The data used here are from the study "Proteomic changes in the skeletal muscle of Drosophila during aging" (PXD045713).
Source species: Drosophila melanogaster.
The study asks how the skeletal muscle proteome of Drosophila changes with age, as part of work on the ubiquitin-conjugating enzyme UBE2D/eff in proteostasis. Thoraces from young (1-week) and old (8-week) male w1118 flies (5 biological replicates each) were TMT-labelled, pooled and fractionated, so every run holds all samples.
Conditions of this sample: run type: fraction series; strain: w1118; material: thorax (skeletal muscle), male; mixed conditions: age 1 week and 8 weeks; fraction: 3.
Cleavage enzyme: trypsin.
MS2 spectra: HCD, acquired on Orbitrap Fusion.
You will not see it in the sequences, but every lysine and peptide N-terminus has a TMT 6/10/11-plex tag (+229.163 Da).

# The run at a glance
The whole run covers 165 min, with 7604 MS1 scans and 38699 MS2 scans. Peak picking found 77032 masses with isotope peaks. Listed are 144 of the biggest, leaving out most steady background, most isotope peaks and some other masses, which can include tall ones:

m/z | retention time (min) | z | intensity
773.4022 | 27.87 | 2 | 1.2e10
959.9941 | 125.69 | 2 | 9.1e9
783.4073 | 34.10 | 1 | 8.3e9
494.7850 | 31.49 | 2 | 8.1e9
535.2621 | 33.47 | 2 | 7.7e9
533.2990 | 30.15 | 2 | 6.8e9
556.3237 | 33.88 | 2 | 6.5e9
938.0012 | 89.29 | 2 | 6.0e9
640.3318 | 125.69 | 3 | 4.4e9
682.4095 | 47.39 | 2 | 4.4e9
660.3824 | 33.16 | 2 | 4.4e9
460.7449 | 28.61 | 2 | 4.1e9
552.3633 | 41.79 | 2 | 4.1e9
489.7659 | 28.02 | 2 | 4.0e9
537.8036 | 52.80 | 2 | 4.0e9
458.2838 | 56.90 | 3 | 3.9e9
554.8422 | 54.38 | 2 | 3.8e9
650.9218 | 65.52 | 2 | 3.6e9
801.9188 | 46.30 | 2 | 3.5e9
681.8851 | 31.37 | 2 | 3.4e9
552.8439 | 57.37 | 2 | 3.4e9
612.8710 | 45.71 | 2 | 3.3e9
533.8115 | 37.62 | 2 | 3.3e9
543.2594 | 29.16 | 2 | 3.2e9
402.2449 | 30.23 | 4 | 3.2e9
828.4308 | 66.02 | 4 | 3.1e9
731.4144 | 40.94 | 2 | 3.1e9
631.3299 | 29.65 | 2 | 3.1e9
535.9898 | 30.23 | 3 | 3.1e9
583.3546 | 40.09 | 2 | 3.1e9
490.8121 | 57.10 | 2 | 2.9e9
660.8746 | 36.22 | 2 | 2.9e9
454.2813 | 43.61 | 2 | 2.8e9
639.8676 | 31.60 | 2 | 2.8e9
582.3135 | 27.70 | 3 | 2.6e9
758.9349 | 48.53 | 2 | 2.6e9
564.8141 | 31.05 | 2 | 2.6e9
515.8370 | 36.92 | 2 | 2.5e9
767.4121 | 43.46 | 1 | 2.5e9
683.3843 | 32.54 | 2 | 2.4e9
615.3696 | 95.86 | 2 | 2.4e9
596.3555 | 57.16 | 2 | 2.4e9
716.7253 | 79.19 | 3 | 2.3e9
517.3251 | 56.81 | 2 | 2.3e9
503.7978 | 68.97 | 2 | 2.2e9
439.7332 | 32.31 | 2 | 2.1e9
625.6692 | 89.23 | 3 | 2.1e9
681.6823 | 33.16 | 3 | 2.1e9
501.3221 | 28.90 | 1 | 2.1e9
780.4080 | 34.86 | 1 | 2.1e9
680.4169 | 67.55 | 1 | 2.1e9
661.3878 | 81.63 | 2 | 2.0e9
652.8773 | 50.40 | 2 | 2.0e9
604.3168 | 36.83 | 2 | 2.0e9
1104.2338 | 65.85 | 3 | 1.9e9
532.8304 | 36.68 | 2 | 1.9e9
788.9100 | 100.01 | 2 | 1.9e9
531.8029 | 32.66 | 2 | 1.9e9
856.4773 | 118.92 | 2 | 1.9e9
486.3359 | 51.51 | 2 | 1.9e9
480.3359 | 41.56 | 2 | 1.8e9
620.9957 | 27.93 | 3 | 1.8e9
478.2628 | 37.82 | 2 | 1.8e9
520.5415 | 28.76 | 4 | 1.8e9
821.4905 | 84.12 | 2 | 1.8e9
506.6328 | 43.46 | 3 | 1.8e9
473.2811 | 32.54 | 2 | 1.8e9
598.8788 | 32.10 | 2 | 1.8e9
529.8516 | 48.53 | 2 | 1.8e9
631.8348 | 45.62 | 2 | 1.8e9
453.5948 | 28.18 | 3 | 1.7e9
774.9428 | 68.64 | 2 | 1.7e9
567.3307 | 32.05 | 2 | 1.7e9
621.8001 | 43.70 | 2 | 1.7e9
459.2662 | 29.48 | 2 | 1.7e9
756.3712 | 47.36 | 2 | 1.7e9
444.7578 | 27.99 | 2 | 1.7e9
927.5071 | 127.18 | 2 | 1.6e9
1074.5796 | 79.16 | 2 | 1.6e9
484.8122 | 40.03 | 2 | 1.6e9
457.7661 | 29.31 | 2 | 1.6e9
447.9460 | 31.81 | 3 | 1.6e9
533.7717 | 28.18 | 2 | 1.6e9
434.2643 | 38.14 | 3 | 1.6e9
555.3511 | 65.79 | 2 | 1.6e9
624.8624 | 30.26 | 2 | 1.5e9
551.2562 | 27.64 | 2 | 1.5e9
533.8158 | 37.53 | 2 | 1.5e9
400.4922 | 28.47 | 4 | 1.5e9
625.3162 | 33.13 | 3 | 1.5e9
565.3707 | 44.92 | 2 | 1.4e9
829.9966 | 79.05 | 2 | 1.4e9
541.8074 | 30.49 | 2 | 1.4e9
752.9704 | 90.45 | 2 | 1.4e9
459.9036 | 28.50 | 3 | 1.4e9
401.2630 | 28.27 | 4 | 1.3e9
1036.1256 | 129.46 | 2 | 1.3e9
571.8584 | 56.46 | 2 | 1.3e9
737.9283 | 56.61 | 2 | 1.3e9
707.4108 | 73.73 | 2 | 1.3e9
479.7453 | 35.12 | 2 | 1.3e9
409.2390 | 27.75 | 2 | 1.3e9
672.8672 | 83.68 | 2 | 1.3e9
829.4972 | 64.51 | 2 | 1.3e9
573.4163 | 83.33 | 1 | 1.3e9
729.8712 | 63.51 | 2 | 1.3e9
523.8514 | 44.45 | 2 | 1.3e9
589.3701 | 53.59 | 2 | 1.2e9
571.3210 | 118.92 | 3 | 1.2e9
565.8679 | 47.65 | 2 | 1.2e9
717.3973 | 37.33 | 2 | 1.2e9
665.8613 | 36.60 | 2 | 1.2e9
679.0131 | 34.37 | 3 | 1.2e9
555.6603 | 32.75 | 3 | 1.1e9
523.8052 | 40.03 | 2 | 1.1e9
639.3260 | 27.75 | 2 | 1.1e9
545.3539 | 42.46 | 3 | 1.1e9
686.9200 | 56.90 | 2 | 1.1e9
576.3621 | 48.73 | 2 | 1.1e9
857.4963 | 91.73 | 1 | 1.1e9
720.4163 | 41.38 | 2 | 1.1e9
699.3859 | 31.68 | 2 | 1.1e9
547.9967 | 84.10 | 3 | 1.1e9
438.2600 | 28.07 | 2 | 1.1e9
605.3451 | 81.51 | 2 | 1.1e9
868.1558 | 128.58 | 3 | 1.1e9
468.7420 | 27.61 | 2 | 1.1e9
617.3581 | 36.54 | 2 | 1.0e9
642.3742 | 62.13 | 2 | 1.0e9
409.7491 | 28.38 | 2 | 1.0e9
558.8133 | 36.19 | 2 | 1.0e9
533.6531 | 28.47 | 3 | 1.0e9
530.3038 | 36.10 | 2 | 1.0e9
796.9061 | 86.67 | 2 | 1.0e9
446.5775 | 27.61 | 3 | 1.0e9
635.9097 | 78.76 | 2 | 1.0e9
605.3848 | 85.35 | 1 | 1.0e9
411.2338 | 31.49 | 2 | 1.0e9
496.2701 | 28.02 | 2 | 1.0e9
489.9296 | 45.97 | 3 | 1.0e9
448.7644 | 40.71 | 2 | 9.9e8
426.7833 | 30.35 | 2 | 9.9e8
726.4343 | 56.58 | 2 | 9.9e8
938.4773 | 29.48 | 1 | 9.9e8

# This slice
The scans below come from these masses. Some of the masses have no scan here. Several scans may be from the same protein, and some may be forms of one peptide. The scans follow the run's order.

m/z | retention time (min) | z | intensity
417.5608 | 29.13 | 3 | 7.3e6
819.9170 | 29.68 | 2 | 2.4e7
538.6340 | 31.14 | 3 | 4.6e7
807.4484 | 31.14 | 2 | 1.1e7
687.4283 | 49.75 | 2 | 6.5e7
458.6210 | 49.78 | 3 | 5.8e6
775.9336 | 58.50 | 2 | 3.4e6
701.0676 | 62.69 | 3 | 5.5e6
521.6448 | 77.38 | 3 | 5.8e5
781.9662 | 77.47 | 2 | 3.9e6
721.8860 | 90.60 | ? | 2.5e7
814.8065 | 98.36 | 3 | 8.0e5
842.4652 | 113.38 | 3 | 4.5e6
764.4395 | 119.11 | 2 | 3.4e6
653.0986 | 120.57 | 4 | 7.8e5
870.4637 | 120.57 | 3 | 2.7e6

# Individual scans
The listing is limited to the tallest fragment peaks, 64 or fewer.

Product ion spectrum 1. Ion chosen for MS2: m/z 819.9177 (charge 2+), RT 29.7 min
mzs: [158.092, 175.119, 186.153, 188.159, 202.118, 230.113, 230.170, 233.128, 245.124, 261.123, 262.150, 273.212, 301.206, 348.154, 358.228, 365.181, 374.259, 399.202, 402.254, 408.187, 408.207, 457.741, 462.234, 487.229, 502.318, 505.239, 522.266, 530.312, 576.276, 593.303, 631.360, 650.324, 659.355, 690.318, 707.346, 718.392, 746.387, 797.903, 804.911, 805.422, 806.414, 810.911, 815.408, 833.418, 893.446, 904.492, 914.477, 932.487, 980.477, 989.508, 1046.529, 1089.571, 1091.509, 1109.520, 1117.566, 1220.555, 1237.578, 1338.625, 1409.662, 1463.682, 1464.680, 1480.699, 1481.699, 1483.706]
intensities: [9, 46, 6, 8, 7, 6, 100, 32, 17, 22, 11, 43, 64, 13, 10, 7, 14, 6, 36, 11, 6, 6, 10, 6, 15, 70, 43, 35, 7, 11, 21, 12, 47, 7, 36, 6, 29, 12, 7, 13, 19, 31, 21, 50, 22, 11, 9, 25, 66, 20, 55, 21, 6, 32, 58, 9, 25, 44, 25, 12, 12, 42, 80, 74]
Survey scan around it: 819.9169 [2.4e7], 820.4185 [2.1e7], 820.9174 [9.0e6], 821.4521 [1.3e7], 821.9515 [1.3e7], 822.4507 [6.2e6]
Hits:
* ATQESSVGGAPYSR (0.99)
Source protein: Nahoda protein (nahoda, Q9GP66)
Explained peaks: 158.092 -> y1-NH3, 175.119 -> y1, 202.118 -> internal TQ-CO, 230.113 -> internal TQ, 230.170 -> cleaved tag, 233.128 -> internal PY-CO, 245.124 -> y2-NH3, 261.123 -> internal PY, 262.150 -> y2, 273.212 -> a1, 301.206 -> b1, 348.154 -> internal PYS, 374.259 -> a2, 402.254 -> b2, 408.187 -> y3-NH3, 502.318 -> a3, 505.239 -> y4-NH3, 522.266 -> y4, 530.312 -> b3, 576.276 -> y5-NH3, 593.303 -> y5, 631.360 -> a4, 650.324 -> y6, 659.355 -> b4, 690.318 -> y7-NH3, 707.346 -> y7, 718.392 -> a5, 746.387 -> b5, 805.422 -> a6, 806.414 -> y8, 810.911 -> prec-H2O++, 815.408 -> b6-H2O, 833.418 -> b6, 893.446 -> y9, 904.492 -> a7, 914.477 -> b7-H2O, 932.487 -> b7, 980.477 -> y10, 989.508 -> b8, 1046.529 -> b9, 1089.571 -> a10, 1091.509 -> y11-H2O, 1109.520 -> y11, 1117.566 -> b10, 1220.555 -> y12-NH3, 1237.578 -> y12, 1338.625 -> y13

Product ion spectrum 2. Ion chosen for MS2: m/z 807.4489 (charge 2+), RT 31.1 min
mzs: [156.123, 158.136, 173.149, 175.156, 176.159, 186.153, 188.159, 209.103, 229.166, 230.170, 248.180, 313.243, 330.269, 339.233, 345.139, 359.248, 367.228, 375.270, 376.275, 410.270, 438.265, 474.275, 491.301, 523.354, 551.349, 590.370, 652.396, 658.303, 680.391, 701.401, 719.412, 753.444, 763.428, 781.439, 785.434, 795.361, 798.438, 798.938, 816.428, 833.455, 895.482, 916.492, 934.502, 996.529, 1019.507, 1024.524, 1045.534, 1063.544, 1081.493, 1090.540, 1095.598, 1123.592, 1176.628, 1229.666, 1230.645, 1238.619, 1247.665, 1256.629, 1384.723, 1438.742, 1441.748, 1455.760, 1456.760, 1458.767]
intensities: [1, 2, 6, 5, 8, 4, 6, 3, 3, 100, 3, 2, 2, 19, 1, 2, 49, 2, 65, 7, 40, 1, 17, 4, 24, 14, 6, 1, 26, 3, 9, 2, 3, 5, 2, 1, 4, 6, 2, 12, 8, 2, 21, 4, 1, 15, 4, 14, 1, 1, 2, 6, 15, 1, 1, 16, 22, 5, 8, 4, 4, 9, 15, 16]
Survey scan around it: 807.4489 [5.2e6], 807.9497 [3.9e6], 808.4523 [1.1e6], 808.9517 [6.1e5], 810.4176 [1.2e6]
Hits:
* HALETNEVDK (0.99)
Source protein: Nahoda protein (nahoda, Q9GP66)
Explained peaks: 230.170 -> cleaved tag, 339.233 -> a1, 345.139 -> internal ETN, 359.248 -> y1-NH3, 367.228 -> b1, 376.275 -> y1, 410.270 -> a2, 438.265 -> b2, 474.275 -> y2-NH3, 491.301 -> y2, 523.354 -> a3, 551.349 -> b3, 590.370 -> y3, 652.396 -> a4, 680.391 -> b4, 701.401 -> y4-H2O, 719.412 -> y4, 753.444 -> a5, 763.428 -> b5-H2O, 781.439 -> b5, 798.438 -> prec-H2O++, 798.938 -> prec-NH3++, 816.428 -> y5-NH3, 833.455 -> y5, 895.482 -> b6, 916.492 -> y6-H2O, 934.502 -> y6, 996.529 -> a7, 1024.524 -> b7, 1045.534 -> y7-H2O, 1063.544 -> y7, 1095.598 -> a8, 1123.592 -> b8, 1176.628 -> y8, 1229.666 -> y9-H2O, 1230.645 -> y9-NH3, 1238.619 -> b9, 1247.665 -> y9

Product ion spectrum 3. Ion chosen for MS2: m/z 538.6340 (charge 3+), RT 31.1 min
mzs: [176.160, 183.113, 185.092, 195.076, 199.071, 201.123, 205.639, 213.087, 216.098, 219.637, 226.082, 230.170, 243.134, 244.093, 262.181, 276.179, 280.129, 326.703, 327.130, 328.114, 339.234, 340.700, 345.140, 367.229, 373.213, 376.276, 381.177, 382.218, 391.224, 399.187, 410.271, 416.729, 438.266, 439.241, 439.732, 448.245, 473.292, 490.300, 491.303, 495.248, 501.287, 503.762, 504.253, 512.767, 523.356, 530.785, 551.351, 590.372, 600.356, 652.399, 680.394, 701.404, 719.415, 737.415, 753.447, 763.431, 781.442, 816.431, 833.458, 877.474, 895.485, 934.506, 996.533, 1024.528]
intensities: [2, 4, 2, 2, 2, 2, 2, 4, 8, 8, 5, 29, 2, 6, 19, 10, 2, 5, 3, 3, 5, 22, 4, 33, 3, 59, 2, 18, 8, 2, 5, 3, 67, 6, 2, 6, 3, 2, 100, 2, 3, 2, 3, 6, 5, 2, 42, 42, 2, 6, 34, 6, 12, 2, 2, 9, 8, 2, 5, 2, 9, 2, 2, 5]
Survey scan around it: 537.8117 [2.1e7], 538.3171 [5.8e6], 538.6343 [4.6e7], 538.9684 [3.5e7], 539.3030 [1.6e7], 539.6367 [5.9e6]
The same neutral mass as scan 2, at another charge and at about the same time. Recurring here: that scan's b6, b7, y1, y2, y3, y4, y5 and y6.
Hits:
* HALETNEVDK (0.99)
Source protein: Nahoda protein (nahoda, Q9GP66)
Explained peaks: 216.098 -> internal TN, 219.637 -> b2++, 226.082 -> internal NE-H2O, 230.170 -> cleaved tag, 243.134 -> internal LE, 244.093 -> internal NE, 276.179 -> b3++, 327.130 -> internal ETN-H2O, 339.234 -> a1, 340.700 -> b4++, 345.140 -> internal ETN, 367.229 -> b1, 376.276 -> y1, 382.218 -> b5-H2O++, 391.224 -> b5++, 410.271 -> a2, 438.266 -> b2, 439.241 -> b6-H2O++, 439.732 -> b6-NH3++, 448.245 -> b6++, 473.292 -> y2-H2O, 491.303 -> y2, 503.762 -> b7-H2O++, 504.253 -> b7-NH3++, 512.767 -> b7++, 523.356 -> a3, 551.351 -> b3, 590.372 -> y3, 652.399 -> a4, 680.394 -> b4, 701.404 -> y4-H2O, 719.415 -> y4, 753.447 -> a5, 763.431 -> b5-H2O, 781.442 -> b5, 816.431 -> y5-NH3, 833.458 -> y5, 877.474 -> b6-H2O, 895.485 -> b6, 934.506 -> y6, 996.533 -> a7, 1024.528 -> b7

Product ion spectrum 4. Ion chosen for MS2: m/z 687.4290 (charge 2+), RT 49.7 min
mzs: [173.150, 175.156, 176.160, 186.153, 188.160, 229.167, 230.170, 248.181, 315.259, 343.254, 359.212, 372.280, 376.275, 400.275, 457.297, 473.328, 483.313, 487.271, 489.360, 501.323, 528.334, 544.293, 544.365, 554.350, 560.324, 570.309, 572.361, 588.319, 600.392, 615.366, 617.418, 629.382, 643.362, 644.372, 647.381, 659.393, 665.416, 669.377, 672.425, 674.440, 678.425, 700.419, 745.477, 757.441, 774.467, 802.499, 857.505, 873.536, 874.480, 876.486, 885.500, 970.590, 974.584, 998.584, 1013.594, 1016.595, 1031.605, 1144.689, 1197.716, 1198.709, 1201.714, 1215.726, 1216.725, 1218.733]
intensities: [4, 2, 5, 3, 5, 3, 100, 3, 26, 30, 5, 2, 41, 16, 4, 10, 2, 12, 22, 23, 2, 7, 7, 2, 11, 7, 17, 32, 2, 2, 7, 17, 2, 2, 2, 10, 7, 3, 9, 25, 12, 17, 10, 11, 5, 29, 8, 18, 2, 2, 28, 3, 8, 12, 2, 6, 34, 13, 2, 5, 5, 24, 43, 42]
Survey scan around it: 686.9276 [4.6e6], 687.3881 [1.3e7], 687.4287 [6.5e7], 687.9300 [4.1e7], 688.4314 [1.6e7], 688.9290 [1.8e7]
Hits:
* LGTAGAGQLK (0.99)
Source protein: Uncharacterized protein, isoform A (Dmel\CG3164, Q8IPV3)
Explained peaks: 230.170 -> cleaved tag, 315.259 -> a1, 343.254 -> b1, 372.280 -> a2, 376.275 -> y1, 400.275 -> b2, 473.328 -> a3, 483.313 -> b3-H2O, 489.360 -> y2, 501.323 -> b3, 544.365 -> a4, 554.350 -> b4-H2O, 572.361 -> b4, 600.392 -> y3-NH3, 617.418 -> y3, 629.382 -> b5, 672.425 -> a6, 674.440 -> y4, 678.425 -> prec-H2O++, 700.419 -> b6, 745.477 -> y5, 757.441 -> b7, 802.499 -> y6, 857.505 -> a8, 873.536 -> y7, 885.500 -> b8, 970.590 -> a9, 974.584 -> y8, 998.584 -> b9, 1013.594 -> y9-H2O, 1031.605 -> y9

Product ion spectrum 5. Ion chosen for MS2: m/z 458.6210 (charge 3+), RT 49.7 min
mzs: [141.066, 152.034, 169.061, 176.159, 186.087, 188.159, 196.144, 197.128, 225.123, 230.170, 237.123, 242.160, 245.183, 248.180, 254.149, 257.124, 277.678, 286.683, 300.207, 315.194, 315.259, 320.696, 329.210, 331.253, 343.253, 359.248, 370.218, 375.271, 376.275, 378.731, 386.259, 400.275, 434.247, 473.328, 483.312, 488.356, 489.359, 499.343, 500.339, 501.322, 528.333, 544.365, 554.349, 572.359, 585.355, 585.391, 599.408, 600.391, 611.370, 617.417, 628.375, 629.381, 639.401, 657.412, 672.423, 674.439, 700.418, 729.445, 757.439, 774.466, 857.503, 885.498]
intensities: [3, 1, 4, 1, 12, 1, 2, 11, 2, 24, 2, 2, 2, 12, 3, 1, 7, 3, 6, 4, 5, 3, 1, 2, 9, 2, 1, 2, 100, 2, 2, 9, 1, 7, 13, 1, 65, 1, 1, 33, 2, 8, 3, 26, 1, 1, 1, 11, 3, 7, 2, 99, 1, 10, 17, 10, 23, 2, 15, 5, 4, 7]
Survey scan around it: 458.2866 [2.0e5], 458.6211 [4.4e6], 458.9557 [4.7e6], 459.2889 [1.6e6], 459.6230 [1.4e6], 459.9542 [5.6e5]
Same neutral mass as scan 4, at another charge and at about the same time. Shared peaks include scan 4's b5, b6, b7, b8, y1, y2, y3 and y4.
Hits:
* LGTAGAGQLK (0.99)
Source protein: Uncharacterized protein, isoform A (Dmel\CG3164, Q8IPV3)
Explained peaks: 186.087 -> internal GQ, 230.170 -> cleaved tag, 245.183 -> y2++, 257.124 -> internal AGQ, 315.259 -> a1, 329.210 -> y4-NH3++, 343.253 -> b1, 359.248 -> y1-NH3, 376.275 -> y1, 400.275 -> b2, 473.328 -> a3, 483.312 -> b3-H2O, 489.359 -> y2, 501.322 -> b3, 544.365 -> a4, 554.349 -> b4-H2O, 572.359 -> b4, 599.408 -> y3-H2O, 600.391 -> y3-NH3, 611.370 -> b5-H2O, 617.417 -> y3, 629.381 -> b5, 657.412 -> y4-NH3, 672.423 -> a6, 674.439 -> y4, 700.418 -> b6, 729.445 -> a7, 757.439 -> b7, 857.503 -> a8, 885.498 -> b8

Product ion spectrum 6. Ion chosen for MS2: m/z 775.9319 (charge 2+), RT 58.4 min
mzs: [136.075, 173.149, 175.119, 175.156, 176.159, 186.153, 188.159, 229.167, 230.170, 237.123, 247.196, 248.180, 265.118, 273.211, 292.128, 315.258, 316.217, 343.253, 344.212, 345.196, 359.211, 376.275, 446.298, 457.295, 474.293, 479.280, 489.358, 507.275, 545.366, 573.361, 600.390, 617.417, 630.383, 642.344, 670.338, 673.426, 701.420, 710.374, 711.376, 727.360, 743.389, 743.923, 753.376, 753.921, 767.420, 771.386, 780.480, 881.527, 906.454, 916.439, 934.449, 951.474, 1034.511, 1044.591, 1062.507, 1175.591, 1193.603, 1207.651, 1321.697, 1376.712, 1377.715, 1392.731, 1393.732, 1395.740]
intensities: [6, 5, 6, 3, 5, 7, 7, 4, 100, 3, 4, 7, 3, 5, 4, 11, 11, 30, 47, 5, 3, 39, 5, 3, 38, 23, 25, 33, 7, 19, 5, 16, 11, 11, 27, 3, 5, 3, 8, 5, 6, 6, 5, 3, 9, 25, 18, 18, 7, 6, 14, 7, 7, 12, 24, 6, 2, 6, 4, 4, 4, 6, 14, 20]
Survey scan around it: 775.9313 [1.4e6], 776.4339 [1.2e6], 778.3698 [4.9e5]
Hits:
* NYYTYQLK (0.99)
Source protein: RE14563p (Q6GKZ8)
Explained peaks: 136.075 -> Y immonium, 230.170 -> cleaved tag, 237.123 -> internal YT-CO, 265.118 -> internal YT, 292.128 -> internal YQ, 316.217 -> a1, 344.212 -> b1, 376.275 -> y1, 479.280 -> a2, 489.358 -> y2, 507.275 -> b2, 600.390 -> y3-NH3, 617.417 -> y3, 642.344 -> a3, 670.338 -> b3, 743.389 -> a4, 753.376 -> b4-H2O, 767.420 -> prec-NH3++, 771.386 -> b4, 780.480 -> y4, 881.527 -> y5, 906.454 -> a5, 916.439 -> b5-H2O, 934.449 -> b5, 1034.511 -> a6, 1044.591 -> y6, 1062.507 -> b6, 1175.591 -> b7, 1207.651 -> y7

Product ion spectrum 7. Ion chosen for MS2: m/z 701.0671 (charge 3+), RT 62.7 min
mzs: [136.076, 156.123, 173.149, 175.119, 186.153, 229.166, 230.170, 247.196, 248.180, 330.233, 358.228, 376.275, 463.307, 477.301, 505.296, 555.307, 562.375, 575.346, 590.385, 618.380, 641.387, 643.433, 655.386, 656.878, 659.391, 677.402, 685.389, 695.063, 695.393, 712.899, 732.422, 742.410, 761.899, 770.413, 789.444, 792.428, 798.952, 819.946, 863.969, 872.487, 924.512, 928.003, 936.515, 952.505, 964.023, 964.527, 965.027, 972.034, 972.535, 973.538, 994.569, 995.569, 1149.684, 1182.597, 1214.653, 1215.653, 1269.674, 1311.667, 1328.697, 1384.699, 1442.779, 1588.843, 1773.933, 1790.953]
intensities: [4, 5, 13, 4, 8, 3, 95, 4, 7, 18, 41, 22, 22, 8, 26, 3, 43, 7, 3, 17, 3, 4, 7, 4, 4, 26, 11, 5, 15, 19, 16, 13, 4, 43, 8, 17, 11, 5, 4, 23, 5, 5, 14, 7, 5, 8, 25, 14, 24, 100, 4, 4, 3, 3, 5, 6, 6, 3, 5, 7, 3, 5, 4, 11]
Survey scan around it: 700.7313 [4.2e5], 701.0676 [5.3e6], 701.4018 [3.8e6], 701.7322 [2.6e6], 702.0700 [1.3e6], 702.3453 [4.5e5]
Hits:
* QFLNGYKDDVSK (0.99)
Source protein: Receptor expression-enhancing protein (CG8331-RD, F0JAH0)
Explained peaks: 136.076 -> Y immonium, 230.170 -> cleaved tag, 330.233 -> a1, 358.228 -> b1, 376.275 -> y1, 463.307 -> y2, 477.301 -> a2, 505.296 -> b2, 562.375 -> y3, 575.346 -> y6++, 590.385 -> a3, 618.380 -> b3, 655.386 -> b7++, 656.878 -> y7++, 659.391 -> y4-H2O, 677.402 -> y4, 685.389 -> y8++, 695.063 -> prec-H2O+++, 695.393 -> prec-NH3+++, 712.899 -> b8++, 732.422 -> b4, 742.410 -> y9++, 761.899 -> b9-NH3++, 770.413 -> b9++, 789.444 -> b5, 792.428 -> y5, 798.952 -> y10++, 819.946 -> b10++, 863.969 -> y11-NH3++, 872.487 -> y11++, 924.512 -> a6, 952.505 -> b6, 1149.684 -> y6

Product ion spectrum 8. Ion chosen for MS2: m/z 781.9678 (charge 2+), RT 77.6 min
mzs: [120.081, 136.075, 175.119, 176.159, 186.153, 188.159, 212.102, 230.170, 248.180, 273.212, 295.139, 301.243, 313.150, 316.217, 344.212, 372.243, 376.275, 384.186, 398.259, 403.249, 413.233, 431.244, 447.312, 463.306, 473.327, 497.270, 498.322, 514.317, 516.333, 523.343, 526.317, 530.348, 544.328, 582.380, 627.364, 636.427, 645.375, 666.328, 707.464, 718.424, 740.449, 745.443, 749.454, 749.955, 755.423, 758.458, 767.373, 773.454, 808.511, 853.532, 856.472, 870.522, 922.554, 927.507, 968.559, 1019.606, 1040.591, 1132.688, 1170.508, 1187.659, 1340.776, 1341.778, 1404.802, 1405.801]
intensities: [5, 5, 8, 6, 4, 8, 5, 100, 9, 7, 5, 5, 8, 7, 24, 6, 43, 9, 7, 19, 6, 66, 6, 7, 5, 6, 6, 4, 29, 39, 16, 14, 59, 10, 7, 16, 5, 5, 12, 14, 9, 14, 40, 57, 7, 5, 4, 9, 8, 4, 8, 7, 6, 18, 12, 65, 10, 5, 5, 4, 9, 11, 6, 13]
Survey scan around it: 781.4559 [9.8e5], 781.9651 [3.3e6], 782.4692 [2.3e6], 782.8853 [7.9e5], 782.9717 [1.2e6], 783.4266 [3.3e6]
Hits:
* NSLPNTAIFK (0.99)
Source protein: Serine/threonine-protein kinase Genghis Khan (gek, Q9W1B0)
Explained peaks: 120.081 -> F immonium, 212.102 -> internal PN, 230.170 -> cleaved tag, 295.139 -> internal PNT-H2O, 313.150 -> internal PNT, 316.217 -> a1, 344.212 -> b1, 376.275 -> y1, 384.186 -> internal PNTA, 403.249 -> a2, 413.233 -> b2-H2O, 431.244 -> b2, 497.270 -> internal PNTAI, 516.333 -> a3, 523.343 -> y2, 526.317 -> b3-H2O, 544.328 -> b3, 636.427 -> y3, 707.464 -> y4, 755.423 -> b5, 773.454 -> prec-NH3++, 808.511 -> y5, 856.472 -> b6, 922.554 -> y6, 927.507 -> b7, 1019.606 -> y7, 1040.591 -> b8, 1132.688 -> y8, 1187.659 -> b9

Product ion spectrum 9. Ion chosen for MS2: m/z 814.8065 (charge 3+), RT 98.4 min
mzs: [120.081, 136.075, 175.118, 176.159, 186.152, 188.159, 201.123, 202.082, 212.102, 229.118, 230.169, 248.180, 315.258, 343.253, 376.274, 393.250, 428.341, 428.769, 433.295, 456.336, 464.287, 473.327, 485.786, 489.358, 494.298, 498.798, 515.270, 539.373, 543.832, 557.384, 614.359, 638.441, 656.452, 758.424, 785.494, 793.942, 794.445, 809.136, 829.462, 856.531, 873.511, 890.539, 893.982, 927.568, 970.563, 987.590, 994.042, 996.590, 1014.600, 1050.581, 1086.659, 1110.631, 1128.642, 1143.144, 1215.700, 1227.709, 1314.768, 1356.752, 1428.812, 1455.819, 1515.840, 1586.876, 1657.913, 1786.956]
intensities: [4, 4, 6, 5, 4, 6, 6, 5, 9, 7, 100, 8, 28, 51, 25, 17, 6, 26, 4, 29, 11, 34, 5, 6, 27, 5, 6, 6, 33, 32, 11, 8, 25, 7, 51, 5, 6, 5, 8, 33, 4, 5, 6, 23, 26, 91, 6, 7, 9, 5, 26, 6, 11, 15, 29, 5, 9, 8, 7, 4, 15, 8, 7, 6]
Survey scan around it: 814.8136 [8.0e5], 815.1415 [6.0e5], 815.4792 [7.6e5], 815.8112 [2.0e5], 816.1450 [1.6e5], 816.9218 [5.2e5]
Hits:
* IITVEAASNVEVPNFRPK (0.99)
Source protein: Unconventional myosin ID (Myo31DF, Q23978)
Explained peaks: 120.081 -> F immonium, 201.123 -> internal TV, 202.082 -> internal SN, 212.102 -> internal PN, 229.118 -> internal VE, 230.169 -> cleaved tag, 315.258 -> a1, 343.253 -> b1, 376.274 -> y1, 428.341 -> a2, 456.336 -> b2, 473.327 -> y2, 485.786 -> y6-NH3++, 494.298 -> y6++, 515.270 -> internal PNFR, 539.373 -> b3-H2O, 543.832 -> y7++, 557.384 -> b3, 638.441 -> b4-H2O, 656.452 -> b4, 758.424 -> y11++, 785.494 -> b5, 793.942 -> y12++, 794.445 -> y12++ iso1, 809.136 -> prec-NH3+++, 829.462 -> y13++, 856.531 -> b6, 873.511 -> y5-NH3, 890.539 -> y5, 893.982 -> y14++, 927.568 -> b7, 970.563 -> y6-NH3, 987.590 -> y6, 994.042 -> y16++, 996.590 -> b8-H2O, 1014.600 -> b8, 1050.581 -> y17++, 1086.659 -> y7, 1110.631 -> b9-H2O, 1128.642 -> b9, 1215.700 -> y8, 1227.709 -> b10, 1314.768 -> y9, 1356.752 -> b11, 1428.812 -> y10, 1455.819 -> b12, 1515.840 -> y11, 1586.876 -> y12, 1657.913 -> y13, 1786.956 -> y14

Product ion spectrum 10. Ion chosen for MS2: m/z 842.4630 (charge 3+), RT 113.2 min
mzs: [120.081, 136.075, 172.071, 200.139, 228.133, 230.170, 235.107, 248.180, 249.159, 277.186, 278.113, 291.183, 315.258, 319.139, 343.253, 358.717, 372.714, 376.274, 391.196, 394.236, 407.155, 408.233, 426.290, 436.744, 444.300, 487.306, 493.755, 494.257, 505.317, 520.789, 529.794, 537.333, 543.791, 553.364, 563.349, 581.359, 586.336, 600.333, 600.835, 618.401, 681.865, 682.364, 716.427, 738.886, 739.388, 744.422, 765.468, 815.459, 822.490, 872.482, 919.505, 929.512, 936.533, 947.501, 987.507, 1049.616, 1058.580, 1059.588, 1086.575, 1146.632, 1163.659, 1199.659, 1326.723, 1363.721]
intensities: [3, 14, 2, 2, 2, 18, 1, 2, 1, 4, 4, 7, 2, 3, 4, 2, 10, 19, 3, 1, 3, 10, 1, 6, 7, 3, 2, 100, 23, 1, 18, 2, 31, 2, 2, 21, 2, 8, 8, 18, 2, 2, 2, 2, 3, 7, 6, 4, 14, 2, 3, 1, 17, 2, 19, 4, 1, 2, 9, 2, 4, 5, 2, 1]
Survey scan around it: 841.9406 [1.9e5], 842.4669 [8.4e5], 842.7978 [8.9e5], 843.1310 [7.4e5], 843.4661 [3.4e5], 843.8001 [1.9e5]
Hits:
* ITHYAGDVIYNINGFIEK (0.99)
Source protein: Unconventional myosin ID (Myo31DF, Q23978)
Explained peaks: 120.081 -> F immonium, 136.075 -> Y immonium, 172.071 -> internal NG, 200.139 -> internal NI-CO, 228.133 -> internal NI, 230.170 -> cleaved tag, 235.107 -> internal YA, 278.113 -> internal YN, 291.183 -> b3++, 315.258 -> a1, 319.139 -> internal NGF, 343.253 -> b1, 372.714 -> b4++, 376.274 -> y1, 391.196 -> internal IYN, 407.155 -> internal YAGD, 408.233 -> b5++, 426.290 -> b2-H2O, 436.744 -> b6++, 444.300 -> b2, 487.306 -> y2-H2O, 494.257 -> b7++, 505.317 -> y2, 543.791 -> b8++, 553.364 -> a3, 563.349 -> b3-H2O, 581.359 -> b3, 600.333 -> b9++, 600.835 -> b9++ iso1, 618.401 -> y3, 681.865 -> b10++, 682.364 -> b10++ iso1, 716.427 -> a4, 738.886 -> b11++, 739.388 -> b11++ iso1, 744.422 -> b4, 765.468 -> y4, 815.459 -> b5, 822.490 -> y5, 872.482 -> b6, 919.505 -> y6-NH3, 936.533 -> y6, 987.507 -> b7, 1049.616 -> y7, 1058.580 -> a8, 1086.575 -> b8, 1146.632 -> y8-NH3, 1163.659 -> y8, 1199.659 -> b9, 1326.723 -> y9

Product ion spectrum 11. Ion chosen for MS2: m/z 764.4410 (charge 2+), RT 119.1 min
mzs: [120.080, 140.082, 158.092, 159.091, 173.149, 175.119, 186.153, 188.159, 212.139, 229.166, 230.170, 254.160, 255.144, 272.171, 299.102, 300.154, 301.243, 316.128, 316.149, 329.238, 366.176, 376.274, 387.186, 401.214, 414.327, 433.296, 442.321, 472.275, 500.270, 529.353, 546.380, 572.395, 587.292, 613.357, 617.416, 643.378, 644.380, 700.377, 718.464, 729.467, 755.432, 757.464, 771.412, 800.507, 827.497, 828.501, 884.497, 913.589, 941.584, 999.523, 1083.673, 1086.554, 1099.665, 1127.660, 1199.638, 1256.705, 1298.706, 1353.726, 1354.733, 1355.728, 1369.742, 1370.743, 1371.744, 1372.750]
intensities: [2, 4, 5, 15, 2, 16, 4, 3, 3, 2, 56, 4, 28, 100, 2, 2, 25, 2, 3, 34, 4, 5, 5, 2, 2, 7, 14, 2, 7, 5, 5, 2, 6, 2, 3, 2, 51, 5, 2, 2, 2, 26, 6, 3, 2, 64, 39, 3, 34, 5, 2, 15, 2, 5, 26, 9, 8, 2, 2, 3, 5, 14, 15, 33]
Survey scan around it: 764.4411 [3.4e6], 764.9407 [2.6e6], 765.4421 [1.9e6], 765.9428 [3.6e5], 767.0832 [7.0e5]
Hits:
* VLSDLAIWEPR (0.99)
Source protein: Large ribosomal subunit protein bL20m (mRpL20, Q9VU36)
Explained peaks: 158.092 -> y1-NH3, 159.091 -> W immonium, 175.119 -> y1, 230.170 -> cleaved tag, 254.160 -> y2-H2O, 255.144 -> y2-NH3, 272.171 -> y2, 300.154 -> internal DLA, 301.243 -> a1, 316.128 -> internal WE, 316.149 -> internal LSD, 329.238 -> b1, 387.186 -> internal SDLA, 401.214 -> y3, 414.327 -> a2, 442.321 -> b2, 500.270 -> y8++, 529.353 -> b3, 587.292 -> y4, 644.380 -> b4, 700.377 -> y5, 729.467 -> a5, 755.432 -> prec-H2O++, 757.464 -> b5, 771.412 -> y6, 800.507 -> a6, 828.501 -> b6, 884.497 -> y7, 913.589 -> a7, 941.584 -> b7, 999.523 -> y8, 1086.554 -> y9, 1099.665 -> a8, 1127.660 -> b8, 1199.638 -> y10, 1256.705 -> b9

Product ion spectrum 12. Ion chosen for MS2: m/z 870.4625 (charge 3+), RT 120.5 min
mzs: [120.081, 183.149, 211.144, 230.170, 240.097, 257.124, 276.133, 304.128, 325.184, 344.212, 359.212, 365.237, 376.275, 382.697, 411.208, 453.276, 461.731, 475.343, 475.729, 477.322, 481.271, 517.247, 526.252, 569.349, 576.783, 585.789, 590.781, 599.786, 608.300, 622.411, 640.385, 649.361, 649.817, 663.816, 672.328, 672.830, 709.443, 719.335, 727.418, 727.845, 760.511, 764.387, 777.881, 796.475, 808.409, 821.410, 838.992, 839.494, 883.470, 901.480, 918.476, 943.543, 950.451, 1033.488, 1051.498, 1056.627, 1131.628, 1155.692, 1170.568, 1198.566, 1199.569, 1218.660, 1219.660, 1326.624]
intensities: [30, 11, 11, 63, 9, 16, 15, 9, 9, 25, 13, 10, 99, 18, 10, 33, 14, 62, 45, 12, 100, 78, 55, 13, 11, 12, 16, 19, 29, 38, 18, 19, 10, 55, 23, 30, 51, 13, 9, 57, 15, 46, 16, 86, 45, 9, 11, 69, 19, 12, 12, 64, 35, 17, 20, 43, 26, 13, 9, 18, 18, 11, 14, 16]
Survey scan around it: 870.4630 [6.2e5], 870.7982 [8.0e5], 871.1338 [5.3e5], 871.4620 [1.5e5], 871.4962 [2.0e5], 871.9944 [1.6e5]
Hits:
* NHPADGETFQQVLFSSFVK (0.99)
Source protein: Unconventional myosin ID (Myo31DF, Q23978)
Explained peaks: 120.081 -> F immonium, 230.170 -> cleaved tag, 257.124 -> internal QQ, 276.133 -> internal FQ, 325.184 -> b4++, 344.212 -> b1, 376.275 -> y1, 382.697 -> b5++, 411.208 -> b6++, 453.276 -> a2, 475.343 -> y2, 475.729 -> b7++, 481.271 -> b2, 517.247 -> b8-H2O++, 526.252 -> b8++, 569.349 -> y8-H2O++, 590.781 -> b9-H2O++, 599.786 -> b9++, 622.411 -> y3, 649.361 -> b4, 663.816 -> b10++, 709.443 -> y4, 719.335 -> b11-NH3++, 727.845 -> b11++, 764.387 -> b5, 796.475 -> y5, 821.410 -> b6, 943.543 -> y6, 950.451 -> b7, 1033.488 -> b8-H2O, 1051.498 -> b8, 1056.627 -> y7, 1155.692 -> y8, 1170.568 -> a9, 1198.566 -> b9, 1199.569 -> b9 iso1, 1326.624 -> b10

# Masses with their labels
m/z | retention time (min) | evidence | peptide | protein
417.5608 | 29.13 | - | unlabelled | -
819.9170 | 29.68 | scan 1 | ATQESSVGGAPYSR | nahoda
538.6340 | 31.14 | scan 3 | HALETNEVDK | nahoda
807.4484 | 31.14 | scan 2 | HALETNEVDK | nahoda
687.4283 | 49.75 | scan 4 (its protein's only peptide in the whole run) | LGTAGAGQLK | Uncharacterized protein, isoform A (Q8IPV3) (rests on one peptide)
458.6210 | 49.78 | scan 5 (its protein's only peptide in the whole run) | LGTAGAGQLK | Uncharacterized protein, isoform A (Q8IPV3) (rests on one peptide)
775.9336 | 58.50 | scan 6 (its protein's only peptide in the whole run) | NYYTYQLK | RE14563p (Q6GKZ8) (rests on one peptide)
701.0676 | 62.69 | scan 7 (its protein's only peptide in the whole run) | QFLNGYKDDVSK | Receptor expression-enhancing protein (F0JAH0) (rests on one peptide)
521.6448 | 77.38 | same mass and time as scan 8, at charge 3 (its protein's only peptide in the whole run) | NSLPNTAIFK | gek (rests on one peptide)
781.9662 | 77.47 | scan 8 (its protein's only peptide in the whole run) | NSLPNTAIFK | gek (rests on one peptide)
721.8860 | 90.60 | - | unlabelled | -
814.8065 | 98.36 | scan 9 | IITVEAASNVEVPNFRPK | Myo31DF
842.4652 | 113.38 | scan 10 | ITHYAGDVIYNINGFIEK | Myo31DF
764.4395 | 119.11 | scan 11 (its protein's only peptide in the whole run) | VLSDLAIWEPR | mRpL20 (rests on one peptide)
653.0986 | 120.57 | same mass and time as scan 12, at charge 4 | NHPADGETFQQVLFSSFVK | Myo31DF
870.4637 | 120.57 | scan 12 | NHPADGETFQQVLFSSFVK | Myo31DF

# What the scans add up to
- Scans 1, 2 and 3: 2 peptides of Nahoda protein (nahoda, Q9GP66). These scans cover residues 1013-1022 and 1212-1225 of its 1335 residues.
- Scans 9, 10 and 12: 3 peptides of Unconventional myosin ID (Myo31DF, Q23978). These scans cover residues 500-517, 844-862 and 980-997 of its 1011 residues.